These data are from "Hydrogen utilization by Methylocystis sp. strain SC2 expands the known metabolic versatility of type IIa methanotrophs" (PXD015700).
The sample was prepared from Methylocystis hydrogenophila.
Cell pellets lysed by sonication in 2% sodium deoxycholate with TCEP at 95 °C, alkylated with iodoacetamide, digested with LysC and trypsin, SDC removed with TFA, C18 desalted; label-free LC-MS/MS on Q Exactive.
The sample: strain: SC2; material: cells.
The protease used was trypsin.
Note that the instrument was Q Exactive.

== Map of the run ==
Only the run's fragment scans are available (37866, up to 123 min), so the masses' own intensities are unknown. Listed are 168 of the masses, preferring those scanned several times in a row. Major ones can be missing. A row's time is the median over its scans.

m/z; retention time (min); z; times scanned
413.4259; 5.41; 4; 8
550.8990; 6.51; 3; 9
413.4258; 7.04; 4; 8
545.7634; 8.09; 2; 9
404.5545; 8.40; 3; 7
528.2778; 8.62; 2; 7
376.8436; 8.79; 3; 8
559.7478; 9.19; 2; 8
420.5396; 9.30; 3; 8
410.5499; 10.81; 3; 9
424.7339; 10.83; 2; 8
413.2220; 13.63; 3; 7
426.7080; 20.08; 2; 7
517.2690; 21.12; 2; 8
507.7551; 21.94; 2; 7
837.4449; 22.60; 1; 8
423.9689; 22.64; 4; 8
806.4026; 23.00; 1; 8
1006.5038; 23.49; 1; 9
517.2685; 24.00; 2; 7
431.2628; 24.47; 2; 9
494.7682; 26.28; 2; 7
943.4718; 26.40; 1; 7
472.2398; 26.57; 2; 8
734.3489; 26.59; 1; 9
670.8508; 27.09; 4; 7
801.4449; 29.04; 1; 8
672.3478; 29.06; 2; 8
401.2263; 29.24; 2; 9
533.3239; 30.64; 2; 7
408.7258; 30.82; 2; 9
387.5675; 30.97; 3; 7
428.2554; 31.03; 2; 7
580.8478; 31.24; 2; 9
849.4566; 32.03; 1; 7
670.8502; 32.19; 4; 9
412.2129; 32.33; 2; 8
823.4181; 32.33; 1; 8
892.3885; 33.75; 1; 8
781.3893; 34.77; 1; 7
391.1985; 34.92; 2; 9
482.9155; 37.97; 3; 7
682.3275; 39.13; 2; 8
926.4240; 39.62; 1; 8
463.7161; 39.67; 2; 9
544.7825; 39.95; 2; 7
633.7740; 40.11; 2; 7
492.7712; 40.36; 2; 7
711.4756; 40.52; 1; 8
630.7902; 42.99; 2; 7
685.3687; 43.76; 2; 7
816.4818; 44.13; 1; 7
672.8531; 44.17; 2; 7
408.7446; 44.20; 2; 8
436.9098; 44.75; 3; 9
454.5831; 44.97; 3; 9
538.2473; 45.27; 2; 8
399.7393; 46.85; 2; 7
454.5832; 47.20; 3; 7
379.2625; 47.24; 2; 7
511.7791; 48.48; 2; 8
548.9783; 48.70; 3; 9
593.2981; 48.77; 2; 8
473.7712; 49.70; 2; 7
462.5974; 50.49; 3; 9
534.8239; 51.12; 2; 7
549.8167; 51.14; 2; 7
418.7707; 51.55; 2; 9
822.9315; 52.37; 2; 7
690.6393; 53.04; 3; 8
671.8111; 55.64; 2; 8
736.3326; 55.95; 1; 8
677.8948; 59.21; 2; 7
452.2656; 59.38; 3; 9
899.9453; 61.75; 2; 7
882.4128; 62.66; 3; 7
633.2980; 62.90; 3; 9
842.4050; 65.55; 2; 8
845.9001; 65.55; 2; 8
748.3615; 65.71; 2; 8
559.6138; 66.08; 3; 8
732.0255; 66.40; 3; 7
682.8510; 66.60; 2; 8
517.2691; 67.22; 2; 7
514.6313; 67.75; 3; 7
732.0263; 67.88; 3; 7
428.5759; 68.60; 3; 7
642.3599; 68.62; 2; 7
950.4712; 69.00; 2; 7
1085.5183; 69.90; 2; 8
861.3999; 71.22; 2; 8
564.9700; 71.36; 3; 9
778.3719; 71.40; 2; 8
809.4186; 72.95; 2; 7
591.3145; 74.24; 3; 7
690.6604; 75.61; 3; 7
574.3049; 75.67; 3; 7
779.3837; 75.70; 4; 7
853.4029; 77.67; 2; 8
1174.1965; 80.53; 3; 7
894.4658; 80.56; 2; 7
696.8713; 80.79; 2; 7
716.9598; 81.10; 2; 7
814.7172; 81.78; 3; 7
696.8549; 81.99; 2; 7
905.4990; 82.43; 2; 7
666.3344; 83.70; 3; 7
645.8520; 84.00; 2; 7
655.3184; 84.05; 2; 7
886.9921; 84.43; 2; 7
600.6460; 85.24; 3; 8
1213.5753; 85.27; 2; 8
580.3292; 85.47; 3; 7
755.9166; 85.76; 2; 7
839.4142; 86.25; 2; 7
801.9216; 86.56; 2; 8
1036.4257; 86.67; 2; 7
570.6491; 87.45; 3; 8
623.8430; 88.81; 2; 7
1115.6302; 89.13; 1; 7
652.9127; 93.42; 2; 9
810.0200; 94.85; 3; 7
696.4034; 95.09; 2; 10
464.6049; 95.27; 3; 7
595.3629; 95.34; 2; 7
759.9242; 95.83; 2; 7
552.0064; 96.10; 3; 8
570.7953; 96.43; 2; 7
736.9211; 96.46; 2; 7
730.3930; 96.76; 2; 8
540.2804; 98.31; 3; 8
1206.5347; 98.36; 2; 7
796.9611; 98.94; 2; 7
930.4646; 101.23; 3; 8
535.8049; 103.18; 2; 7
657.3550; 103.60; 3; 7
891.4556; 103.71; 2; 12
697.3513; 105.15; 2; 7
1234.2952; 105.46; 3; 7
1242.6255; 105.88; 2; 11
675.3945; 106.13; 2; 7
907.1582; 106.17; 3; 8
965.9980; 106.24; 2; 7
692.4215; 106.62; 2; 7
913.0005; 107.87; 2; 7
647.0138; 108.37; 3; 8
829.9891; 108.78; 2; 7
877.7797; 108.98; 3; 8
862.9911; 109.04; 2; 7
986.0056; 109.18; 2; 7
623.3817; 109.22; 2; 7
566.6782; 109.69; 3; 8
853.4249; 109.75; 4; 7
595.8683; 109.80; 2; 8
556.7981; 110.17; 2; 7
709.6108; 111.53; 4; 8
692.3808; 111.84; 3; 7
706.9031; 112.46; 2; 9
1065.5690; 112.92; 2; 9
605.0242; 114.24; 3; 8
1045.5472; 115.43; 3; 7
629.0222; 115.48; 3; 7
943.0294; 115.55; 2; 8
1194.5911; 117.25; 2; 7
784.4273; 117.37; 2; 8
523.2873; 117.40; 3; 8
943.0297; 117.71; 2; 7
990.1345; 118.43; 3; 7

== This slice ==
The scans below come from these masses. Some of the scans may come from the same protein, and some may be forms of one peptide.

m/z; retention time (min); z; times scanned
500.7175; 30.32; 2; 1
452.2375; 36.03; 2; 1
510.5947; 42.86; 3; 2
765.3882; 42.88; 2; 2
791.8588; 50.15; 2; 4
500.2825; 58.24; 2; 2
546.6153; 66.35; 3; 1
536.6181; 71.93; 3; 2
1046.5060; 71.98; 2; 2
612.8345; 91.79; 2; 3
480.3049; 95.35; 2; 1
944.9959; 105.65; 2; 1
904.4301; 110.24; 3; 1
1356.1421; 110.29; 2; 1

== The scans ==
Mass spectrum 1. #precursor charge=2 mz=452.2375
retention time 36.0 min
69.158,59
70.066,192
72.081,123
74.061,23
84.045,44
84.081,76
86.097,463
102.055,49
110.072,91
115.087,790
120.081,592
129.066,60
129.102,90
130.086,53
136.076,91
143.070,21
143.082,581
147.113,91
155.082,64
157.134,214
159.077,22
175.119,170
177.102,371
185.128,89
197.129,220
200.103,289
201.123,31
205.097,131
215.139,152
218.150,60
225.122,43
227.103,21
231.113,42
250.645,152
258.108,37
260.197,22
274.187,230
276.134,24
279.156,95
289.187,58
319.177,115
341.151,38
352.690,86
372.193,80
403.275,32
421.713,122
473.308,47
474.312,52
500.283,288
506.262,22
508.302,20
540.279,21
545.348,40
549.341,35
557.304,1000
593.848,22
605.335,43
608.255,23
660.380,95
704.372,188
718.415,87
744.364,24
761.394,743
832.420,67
What each peak is: 175.119 y1; 274.187 y2; 500.283 y4; 250.645 y4++; 557.304 y5; 279.156 y5++; 704.372 y6; 352.690 y6++; 761.394 y7; 143.082 b2; 200.103 b3; 540.279 y5-NH3; 744.364 y7-NH3; 372.193 y7-H2O++; 115.087 a2; 129.066 int. AG; 155.082 int. GP; 177.102 int. GF-CO; 205.097 int. GF; 227.103 int. PE; 276.134 int. AGF; 70.066 Imm-P; 72.081 Imm-V; 84.045 Imm-E-H2O; 102.055 Imm-E; 120.081 Imm-F
Leading candidate: AAGFGPEVR - 0.99

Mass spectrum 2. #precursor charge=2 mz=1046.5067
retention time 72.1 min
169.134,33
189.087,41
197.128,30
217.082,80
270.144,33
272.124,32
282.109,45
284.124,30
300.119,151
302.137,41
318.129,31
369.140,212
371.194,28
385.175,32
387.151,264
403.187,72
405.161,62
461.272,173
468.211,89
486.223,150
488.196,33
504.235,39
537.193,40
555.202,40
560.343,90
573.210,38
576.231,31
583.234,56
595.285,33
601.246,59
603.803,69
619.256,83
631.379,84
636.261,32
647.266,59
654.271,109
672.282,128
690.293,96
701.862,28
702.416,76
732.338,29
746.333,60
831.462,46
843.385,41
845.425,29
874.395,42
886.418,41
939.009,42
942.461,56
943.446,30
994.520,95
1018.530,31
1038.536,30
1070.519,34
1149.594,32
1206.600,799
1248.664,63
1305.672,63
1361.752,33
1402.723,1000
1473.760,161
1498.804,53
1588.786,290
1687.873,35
What each peak is: 461.272 y5; 560.343 y6; 631.379 y7; 702.416 y8; 831.462 y9; 994.520 y10; 1206.600 y12; 603.803 y12++; 1305.672 y13; 1402.723 y14; 701.862 y14++; 1473.760 y15; 1588.786 y16; 1687.873 y17; 217.082 b2; 318.129 b3; 405.161 b4; 504.235 b5; 619.256 b6; 690.293 b7; 886.418 b9; 595.285 y12-NH3++; 300.119 b3-H2O; 387.151 b4-H2O; 486.223 b5-H2O; 601.246 b6-H2O; 672.282 b7-H2O; 189.087 a2; 169.134 int. PV-CO; 197.128 int. PV; 272.124 int. EAA; 284.124 int. DAP; 302.137 int. SVD; 371.194 int. EAAV; 576.231 int. PDYEA; 647.266 int. PDYEAA
Leading candidate: DTTSVDAPVPDYEAAVGASVK - 0.99

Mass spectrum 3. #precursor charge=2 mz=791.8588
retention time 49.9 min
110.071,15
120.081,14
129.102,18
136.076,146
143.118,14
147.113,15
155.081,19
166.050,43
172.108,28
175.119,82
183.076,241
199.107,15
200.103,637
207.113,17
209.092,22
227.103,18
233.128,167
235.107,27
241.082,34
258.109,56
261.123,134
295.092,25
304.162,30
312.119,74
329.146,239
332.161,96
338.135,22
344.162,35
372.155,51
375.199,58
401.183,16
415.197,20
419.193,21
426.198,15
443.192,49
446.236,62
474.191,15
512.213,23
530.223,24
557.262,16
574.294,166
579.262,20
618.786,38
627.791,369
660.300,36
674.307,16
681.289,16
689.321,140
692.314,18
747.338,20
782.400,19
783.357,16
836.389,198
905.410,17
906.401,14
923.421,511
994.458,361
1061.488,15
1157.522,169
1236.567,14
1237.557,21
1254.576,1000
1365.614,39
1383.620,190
What each peak is: 175.119 y1; 304.162 y2; 375.199 y3; 446.236 y4; 574.294 y5; 689.321 y6; 836.389 y7; 923.421 y8; 994.458 y9; 1157.522 y10; 579.262 y10++; 1254.576 y11; 627.791 y11++; 1383.620 y12; 692.314 y12++; 200.103 b2; 329.146 b3; 426.198 b4; 660.300 b6; 747.338 b7; 557.262 y5-NH3; 905.410 y8-H2O; 906.401 y8-NH3; 1236.567 y11-H2O; 1237.557 y11-NH3; 618.786 y11-H2O++; 1365.614 y12-H2O; 183.076 b2-NH3; 312.119 b3-NH3; 172.108 a2; 199.107 int. EP-CO; 207.113 int. YA-CO; 209.092 int. EP-H2O; 227.103 int. EP; 233.128 int. PY-CO; 235.107 int. YA; 258.109 int. QE; 261.123 int. PY; 332.161 int. PYA; 419.193 int. PYAS; 681.289 int. PYASFD; 120.081 Imm-F; 136.076 Imm-Y
Leading candidate: AQEPYASFDQAAER - 0.99

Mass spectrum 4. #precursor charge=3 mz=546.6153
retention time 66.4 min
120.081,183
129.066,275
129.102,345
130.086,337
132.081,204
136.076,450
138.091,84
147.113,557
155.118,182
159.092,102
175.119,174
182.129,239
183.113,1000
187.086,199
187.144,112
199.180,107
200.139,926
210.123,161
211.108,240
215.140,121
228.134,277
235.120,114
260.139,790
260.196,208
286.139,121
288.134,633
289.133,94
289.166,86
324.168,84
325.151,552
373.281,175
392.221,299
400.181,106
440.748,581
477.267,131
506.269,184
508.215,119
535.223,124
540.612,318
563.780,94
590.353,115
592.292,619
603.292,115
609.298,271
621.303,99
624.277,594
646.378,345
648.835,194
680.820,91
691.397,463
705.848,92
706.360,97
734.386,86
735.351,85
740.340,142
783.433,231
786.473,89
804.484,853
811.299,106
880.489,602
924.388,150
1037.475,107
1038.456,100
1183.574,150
What each peak is: 147.113 y1; 260.196 y2; 373.281 y3; 187.144 y3++; 646.378 y6; 783.433 y7; 392.221 y7++; 880.489 y8; 440.748 y8++; 506.269 y9++; 563.780 y10++; 1183.574 y11; 592.292 y11++; 648.835 y12++; 228.134 b2; 129.102 y1-H2O; 130.086 y1-NH3; 210.123 b2-H2O; 211.108 b2-NH3; 324.168 b3-H2O; 325.151 b3-NH3; 609.298 b6-H2O; 740.340 b7-H2O; 624.277 b12-H2O++; 680.820 b13-H2O++; 200.139 a2; 540.612 parent-H2O+++; 235.120 int. PH; 286.139 int. LGD; 400.181 int. NLGD; 508.215 int. PHSAD; 621.303 int. PHSADI
Leading candidate: QVNLGDMPHSADILK - 0.99

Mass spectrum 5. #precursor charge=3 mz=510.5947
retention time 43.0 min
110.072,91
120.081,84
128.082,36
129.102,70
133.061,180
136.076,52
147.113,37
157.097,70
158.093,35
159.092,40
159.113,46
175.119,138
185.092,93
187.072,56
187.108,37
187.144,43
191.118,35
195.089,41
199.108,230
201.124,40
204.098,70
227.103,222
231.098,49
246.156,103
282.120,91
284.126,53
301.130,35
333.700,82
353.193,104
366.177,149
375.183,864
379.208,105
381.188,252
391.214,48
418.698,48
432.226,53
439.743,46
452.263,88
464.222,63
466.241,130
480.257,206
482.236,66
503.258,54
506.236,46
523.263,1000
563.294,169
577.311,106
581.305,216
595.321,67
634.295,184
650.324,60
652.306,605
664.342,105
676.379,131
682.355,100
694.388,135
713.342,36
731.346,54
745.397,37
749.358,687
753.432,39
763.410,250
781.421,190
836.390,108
What each peak is: 175.119 y1; 379.208 y3; 466.241 y4; 523.263 y5; 652.306 y6; 749.358 y7; 375.183 y7++; 836.390 y8; 418.698 y8++; 187.108 b2; 381.188 b4; 480.257 b5; 581.305 b6; 694.388 b7; 781.421 b8; 391.214 b8++; 439.743 b9++; 158.093 y1-NH3; 506.236 y5-NH3; 634.295 y6-H2O; 731.346 y7-H2O; 366.177 y7-H2O++; 563.294 b6-H2O; 676.379 b7-H2O; 763.410 b8-H2O; 159.113 a2; 353.193 a4; 452.263 a5; 157.097 int. SP-CO; 185.092 int. SP; 187.072 int. EG; 195.089 int. GH; 199.108 int. PE-CO; 201.124 int. VT; 227.103 int. PE; 282.120 int. SGH; 284.126 int. PEG; 110.072 Imm-H; 120.081 Imm-F
Leading candidate: VSGHVTISPEGSGFR - 0.99

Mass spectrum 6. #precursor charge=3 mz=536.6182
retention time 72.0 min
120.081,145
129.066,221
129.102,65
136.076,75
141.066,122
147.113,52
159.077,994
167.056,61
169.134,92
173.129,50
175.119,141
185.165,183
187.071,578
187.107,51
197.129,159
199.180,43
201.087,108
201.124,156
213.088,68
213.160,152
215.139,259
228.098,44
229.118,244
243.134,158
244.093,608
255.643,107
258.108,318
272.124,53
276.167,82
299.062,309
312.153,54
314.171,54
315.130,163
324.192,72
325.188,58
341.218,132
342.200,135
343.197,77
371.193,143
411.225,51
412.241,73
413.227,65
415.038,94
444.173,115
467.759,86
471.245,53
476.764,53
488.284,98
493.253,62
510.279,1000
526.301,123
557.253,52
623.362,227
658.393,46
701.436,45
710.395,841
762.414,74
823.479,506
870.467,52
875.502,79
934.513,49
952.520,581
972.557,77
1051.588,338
What each peak is: 175.119 y1; 276.167 y2; 413.227 y3; 510.279 y4; 255.643 y4++; 623.362 y5; 710.395 y6; 823.479 y7; 412.241 y7++; 952.520 y8; 476.764 y8++; 1051.588 y9; 526.301 y9++; 187.071 b2; 244.093 b3; 315.130 b4; 444.173 b5; 557.253 b6; 493.253 y4-NH3; 934.513 y8-H2O; 467.759 y8-H2O++; 159.077 a2; 129.066 int. AG; 173.129 int. IS-CO; 185.165 int. IV-CO; 201.087 int. AE; 201.124 int. IS; 213.160 int. IV; 215.139 int. EI-CO; 229.118 int. VE; 243.134 int. EI; 258.108 int. GAE; 314.171 int. AEI; 324.192 int. EIV-H2O; 342.200 int. EIV; 371.193 int. GAEI; 471.245 int. EIVE
Leading candidate: DAGAEIVEISLPHTR - 0.99

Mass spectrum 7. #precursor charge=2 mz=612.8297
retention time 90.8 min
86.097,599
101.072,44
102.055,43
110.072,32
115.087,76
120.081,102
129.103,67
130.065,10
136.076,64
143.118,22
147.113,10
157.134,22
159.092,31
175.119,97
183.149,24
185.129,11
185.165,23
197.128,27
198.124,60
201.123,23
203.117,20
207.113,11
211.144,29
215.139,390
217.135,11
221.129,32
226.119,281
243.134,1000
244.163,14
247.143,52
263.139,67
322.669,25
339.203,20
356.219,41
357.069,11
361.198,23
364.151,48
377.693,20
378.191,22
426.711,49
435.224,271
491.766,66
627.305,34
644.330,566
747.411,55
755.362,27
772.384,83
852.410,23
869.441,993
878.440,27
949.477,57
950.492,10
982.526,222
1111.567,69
What each peak is: 175.119 y1; 361.198 y2; 644.330 y4; 322.669 y4++; 772.384 y5; 869.441 y6; 435.224 y6++; 982.526 y7; 491.766 y7++; 1111.567 y8; 243.134 b2; 356.219 b3; 627.305 y4-NH3; 755.362 y5-NH3; 852.410 y6-NH3; 426.711 y6-NH3++; 215.139 a2; 183.149 int. LP-CO; 198.124 int. PQ-CO; 211.144 int. LP; 226.119 int. PQ; 339.203 int. LPQ; 86.097 Imm-L/I; 101.072 Imm-Q; 102.055 Imm-E; 159.092 Imm-W
Leading candidate: IELPQPWWR - 0.99

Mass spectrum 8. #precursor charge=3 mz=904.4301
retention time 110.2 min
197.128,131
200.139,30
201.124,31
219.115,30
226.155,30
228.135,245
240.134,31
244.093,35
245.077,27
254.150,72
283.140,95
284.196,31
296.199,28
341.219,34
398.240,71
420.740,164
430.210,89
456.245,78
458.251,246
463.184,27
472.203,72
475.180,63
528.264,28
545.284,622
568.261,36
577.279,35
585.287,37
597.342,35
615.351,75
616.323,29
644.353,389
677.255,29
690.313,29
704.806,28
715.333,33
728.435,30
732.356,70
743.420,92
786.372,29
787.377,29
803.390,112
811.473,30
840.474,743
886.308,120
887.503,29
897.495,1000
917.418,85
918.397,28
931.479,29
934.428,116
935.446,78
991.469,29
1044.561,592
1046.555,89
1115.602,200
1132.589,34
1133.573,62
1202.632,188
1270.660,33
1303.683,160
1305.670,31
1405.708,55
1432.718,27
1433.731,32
What each peak is: 458.251 y3; 545.284 y4; 644.353 y5; 743.420 y6; 840.474 y7; 420.740 y7++; 897.495 y8; 1044.561 y9; 1115.602 y10; 1202.632 y11; 1303.683 y12; 1432.718 y13; 228.135 b2; 341.219 b3; 456.245 b4; 585.287 b5; 732.356 b6; 803.390 b7; 934.428 b8; 568.261 b5-NH3; 715.333 b6-NH3; 786.372 b7-NH3; 200.139 a2; 197.128 int. PV; 219.115 int. FA; 244.093 int. NE; 245.077 int. DE; 254.150 int. GPV; 296.199 int. PVV; 463.184 int. DEFA; 472.203 int. NLDE; 787.377 b7-NH3 iso1; 1433.731 y13 iso1
Leading candidate: LNLDEFAMGSSNETSAFGPVVSPWR - 0.99

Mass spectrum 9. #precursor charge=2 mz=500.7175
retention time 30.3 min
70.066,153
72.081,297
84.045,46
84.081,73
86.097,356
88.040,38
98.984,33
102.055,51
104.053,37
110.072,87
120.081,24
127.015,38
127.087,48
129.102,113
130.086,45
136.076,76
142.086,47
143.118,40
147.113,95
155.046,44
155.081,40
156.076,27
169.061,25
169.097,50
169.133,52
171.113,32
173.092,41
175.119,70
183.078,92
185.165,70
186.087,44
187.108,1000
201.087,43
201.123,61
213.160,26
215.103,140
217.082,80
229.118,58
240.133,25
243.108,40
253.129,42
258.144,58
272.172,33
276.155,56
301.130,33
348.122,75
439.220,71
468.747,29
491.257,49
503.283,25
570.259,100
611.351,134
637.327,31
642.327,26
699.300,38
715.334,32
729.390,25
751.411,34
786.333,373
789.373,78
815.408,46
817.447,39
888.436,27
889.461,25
What each peak is: 147.113 y1; 276.155 y2; 439.220 y3; 570.259 y4; 699.300 y5; 786.333 y6; 215.103 b2; 129.102 y1-H2O; 130.086 y1-NH3; 258.144 y2-H2O; 88.040 a1; 187.108 a2; 217.082 int. SE; 348.122 int. SEM; 72.081 Imm-V; 84.045 Imm-E-H2O; 84.081 Imm-K-NH3; 102.055 Imm-E; 104.053 Imm-M; 136.076 Imm-Y
Leading candidate: DVSEMYEK - 0.95

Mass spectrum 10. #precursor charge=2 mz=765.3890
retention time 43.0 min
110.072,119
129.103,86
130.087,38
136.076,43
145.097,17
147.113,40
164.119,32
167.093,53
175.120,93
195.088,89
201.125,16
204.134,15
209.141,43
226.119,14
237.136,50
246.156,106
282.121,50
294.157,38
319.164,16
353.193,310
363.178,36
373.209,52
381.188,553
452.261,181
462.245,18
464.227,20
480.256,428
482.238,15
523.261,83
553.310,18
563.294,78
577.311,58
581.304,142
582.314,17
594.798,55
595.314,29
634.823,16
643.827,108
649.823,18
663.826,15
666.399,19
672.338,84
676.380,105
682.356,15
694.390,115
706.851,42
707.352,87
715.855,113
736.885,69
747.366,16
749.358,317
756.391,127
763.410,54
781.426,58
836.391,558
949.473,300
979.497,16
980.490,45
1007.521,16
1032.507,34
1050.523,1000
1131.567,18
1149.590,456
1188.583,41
The same neutral mass as scan 5, at another charge and at about the same time. Recurring here: that scan's b5, b6, b7, b8, y1, y5, y7 and y8.
What each peak is: 175.120 y1; 523.261 y5; 749.358 y7; 836.391 y8; 949.473 y9; 1050.523 y10; 1149.590 y11; 643.827 y12++; 672.338 y13++; 715.855 y14++; 381.188 b4; 480.256 b5; 581.304 b6; 694.390 b7; 781.426 b8; 1007.521 b10; 1032.507 y10-H2O; 634.823 y12-H2O++; 663.826 y13-NH3++; 706.851 y14-H2O++; 226.119 b3-H2O; 363.178 b4-H2O; 462.245 b5-H2O; 563.294 b6-H2O; 676.380 b7-H2O; 763.410 b8-H2O; 353.193 a4; 452.261 a5; 553.310 a6; 756.391 parent-H2O++; 167.093 int. GH-CO; 195.088 int. GH; 201.125 int. VT; 209.141 int. HV-CO; 237.136 int. HV; 282.121 int. SGH; 294.157 int. GHV; 110.072 Imm-H
Leading candidate: VSGHVTISPEGSGFR - 0.99

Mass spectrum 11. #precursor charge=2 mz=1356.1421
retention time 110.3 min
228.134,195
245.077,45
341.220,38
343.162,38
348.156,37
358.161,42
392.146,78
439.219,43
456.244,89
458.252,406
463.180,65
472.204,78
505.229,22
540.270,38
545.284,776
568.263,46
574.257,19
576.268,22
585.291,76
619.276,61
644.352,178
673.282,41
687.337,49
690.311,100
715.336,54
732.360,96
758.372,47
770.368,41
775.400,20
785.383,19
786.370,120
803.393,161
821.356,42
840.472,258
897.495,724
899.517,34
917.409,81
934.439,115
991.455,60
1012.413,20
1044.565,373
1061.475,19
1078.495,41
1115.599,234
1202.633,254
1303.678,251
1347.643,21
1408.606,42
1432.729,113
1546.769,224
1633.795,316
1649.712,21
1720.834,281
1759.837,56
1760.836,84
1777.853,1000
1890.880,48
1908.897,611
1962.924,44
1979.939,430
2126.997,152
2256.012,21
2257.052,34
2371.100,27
Same neutral mass as scan 8, in a different charge state and at about the same time. Recurring here: that scan's y5, y7, y8, y9, y10, y11, y12 and y13.
What each peak is: 458.252 y3; 545.284 y4; 644.352 y5; 840.472 y7; 897.495 y8; 1044.565 y9; 1115.599 y10; 1202.633 y11; 1303.678 y12; 1432.729 y13; 1546.769 y14; 1633.795 y15; 1720.834 y16; 1777.853 y17; 1908.897 y18; 1979.939 y19; 2126.997 y20; 228.134 b2; 341.220 b3; 456.244 b4; 585.291 b5; 732.360 b6; 803.393 b7; 934.439 b8; 991.455 b9; 1078.495 b10; 1408.606 b13; 1759.837 y17-H2O; 1760.836 y17-NH3; 1890.880 y18-H2O; 1962.924 y19-NH3; 439.219 b4-NH3; 568.263 b5-NH3; 715.336 b6-NH3; 785.383 b7-H2O; 786.370 b7-NH3; 917.409 b8-NH3; 1061.475 b10-NH3; 1649.712 b16-H2O; 775.400 a7; 1347.643 parent-NH3++; 245.077 int. DE; 343.162 int. NLD; 348.156 int. EFA; 358.161 int. LDE; 392.146 int. DEF; 463.180 int. DEFA; 472.204 int. NLDE; 505.229 int. LDEF
Leading candidate: LNLDEFAMGSSNETSAFGPVVSPWR - 0.99

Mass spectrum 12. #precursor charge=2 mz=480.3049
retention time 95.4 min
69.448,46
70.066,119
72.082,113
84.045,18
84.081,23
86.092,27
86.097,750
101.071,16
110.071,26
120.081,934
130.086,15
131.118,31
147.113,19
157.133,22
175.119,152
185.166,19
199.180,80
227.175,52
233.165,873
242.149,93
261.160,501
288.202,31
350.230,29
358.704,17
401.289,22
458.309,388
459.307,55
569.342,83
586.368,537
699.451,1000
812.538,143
What each peak is: 175.119 y1; 288.202 y2; 401.289 y3; 458.309 y4; 586.368 y5; 699.451 y6; 350.230 y6++; 812.538 y7; 261.160 b2; 569.342 y5-NH3; 233.165 a2; 199.180 int. LL-CO; 227.175 int. LL; 242.149 int. LQ; 84.045 Imm-Q-NH3; 86.097 Imm-L/I; 101.071 Imm-Q; 120.081 Imm-F
Leading candidate: FLLQGLLR - 0.99

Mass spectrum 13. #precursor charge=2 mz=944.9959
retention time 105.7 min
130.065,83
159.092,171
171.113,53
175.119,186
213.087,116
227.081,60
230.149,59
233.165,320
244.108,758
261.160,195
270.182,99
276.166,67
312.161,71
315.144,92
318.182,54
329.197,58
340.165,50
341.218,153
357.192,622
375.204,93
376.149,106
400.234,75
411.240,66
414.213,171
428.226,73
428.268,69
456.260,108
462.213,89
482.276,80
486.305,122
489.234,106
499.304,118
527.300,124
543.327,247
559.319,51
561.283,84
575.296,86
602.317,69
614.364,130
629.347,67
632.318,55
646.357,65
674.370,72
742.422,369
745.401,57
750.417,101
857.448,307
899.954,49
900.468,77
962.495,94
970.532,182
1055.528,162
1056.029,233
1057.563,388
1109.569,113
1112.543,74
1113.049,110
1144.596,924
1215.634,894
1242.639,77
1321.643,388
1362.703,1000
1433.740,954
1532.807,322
What each peak is: 175.119 y1; 276.166 y2; 486.305 y4; 543.327 y5; 614.364 y6; 742.422 y7; 857.448 y8; 970.532 y9; 1057.563 y10; 1144.596 y11; 1215.634 y12; 1362.703 y13; 1433.740 y14; 1532.807 y15; 244.108 b2; 357.192 b3; 456.260 b4; 527.300 b5; 674.370 b6; 745.401 b7; 329.197 a3; 428.268 a4; 499.304 a5; 171.113 int. GI; 270.182 int. GIV; 318.182 int. VAF; 341.218 int. GIVA; 159.092 Imm-W
Leading candidate: WGIVAFASSLDQAGPITR - 0.99

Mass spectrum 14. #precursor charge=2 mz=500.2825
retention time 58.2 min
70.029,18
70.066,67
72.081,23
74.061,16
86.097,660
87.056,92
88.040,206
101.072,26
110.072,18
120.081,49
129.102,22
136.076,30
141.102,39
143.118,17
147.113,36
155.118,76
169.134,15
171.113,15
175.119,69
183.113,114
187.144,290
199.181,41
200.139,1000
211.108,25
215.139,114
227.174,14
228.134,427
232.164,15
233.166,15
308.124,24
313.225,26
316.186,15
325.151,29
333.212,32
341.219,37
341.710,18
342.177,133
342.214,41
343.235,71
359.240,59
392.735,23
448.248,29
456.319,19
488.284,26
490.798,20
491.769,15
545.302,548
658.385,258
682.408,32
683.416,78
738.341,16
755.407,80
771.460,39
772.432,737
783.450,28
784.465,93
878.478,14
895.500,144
What each peak is: 175.119 y1; 359.240 y3; 488.284 y4; 545.302 y5; 658.385 y6; 772.432 y7; 228.134 b2; 342.177 b3; 342.214 y3-NH3; 755.407 y7-NH3; 211.108 b2-NH3; 325.151 b3-NH3; 87.056 a1; 200.139 a2; 491.769 parent-NH3++; 143.118 int. IG-CO; 171.113 int. IG; 341.219 int. INI; 86.097 Imm-L/I
Leading candidate: NINIGEALR - 0.99

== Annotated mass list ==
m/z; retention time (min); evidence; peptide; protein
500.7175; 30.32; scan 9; DVSEMYEK; gatA
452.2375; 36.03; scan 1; AAGFGPEVR; gatA
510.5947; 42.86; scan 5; VSGHVTISPEGSGFR; raiA
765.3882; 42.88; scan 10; VSGHVTISPEGSGFR; raiA
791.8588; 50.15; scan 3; AQEPYASFDQAAER; raiA
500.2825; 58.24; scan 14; NINIGEALR; raiA
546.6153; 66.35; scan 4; QVNLGDMPHSADILK; Uncharacterized protein (A0A3G8M5C6)
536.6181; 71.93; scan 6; DAGAEIVEISLPHTR; gatA
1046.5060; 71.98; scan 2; DTTSVDAPVPDYEAAVGASVK; gatA
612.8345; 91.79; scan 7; IELPQPWWR; gatA
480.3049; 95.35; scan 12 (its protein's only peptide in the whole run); FLLQGLLR; NADH-quinone oxidoreductase subunit B family protein (A0ABX6EF14) (rests on one peptide)
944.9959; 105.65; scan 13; WGIVAFASSLDQAGPITR; gatA
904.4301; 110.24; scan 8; LNLDEFAMGSSNETSAFGPVVSPWR; gatA
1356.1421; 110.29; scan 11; LNLDEFAMGSSNETSAFGPVVSPWR; gatA

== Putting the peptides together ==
- Scans 1, 2, 6, 7, 8, 9, 11 and 13: 7 peptides of Glutamyl-tRNA(Gln) amidotransferase subunit A (gatA, A0A3G8M489, Methylocystis rosea). These scans cover residues 121-145, 206-223, 242-262, 294-308, 342-349, 352-360 and 486-494 of its 496 residues.
- Scans 3, 5, 10 and 14: 3 peptides of Ribosome hibernation promoting factor (raiA, A0A3G8M7T4, Methylocystis rosea). These scans cover residues 9-17, 36-50 and 69-82 of its 197 residues.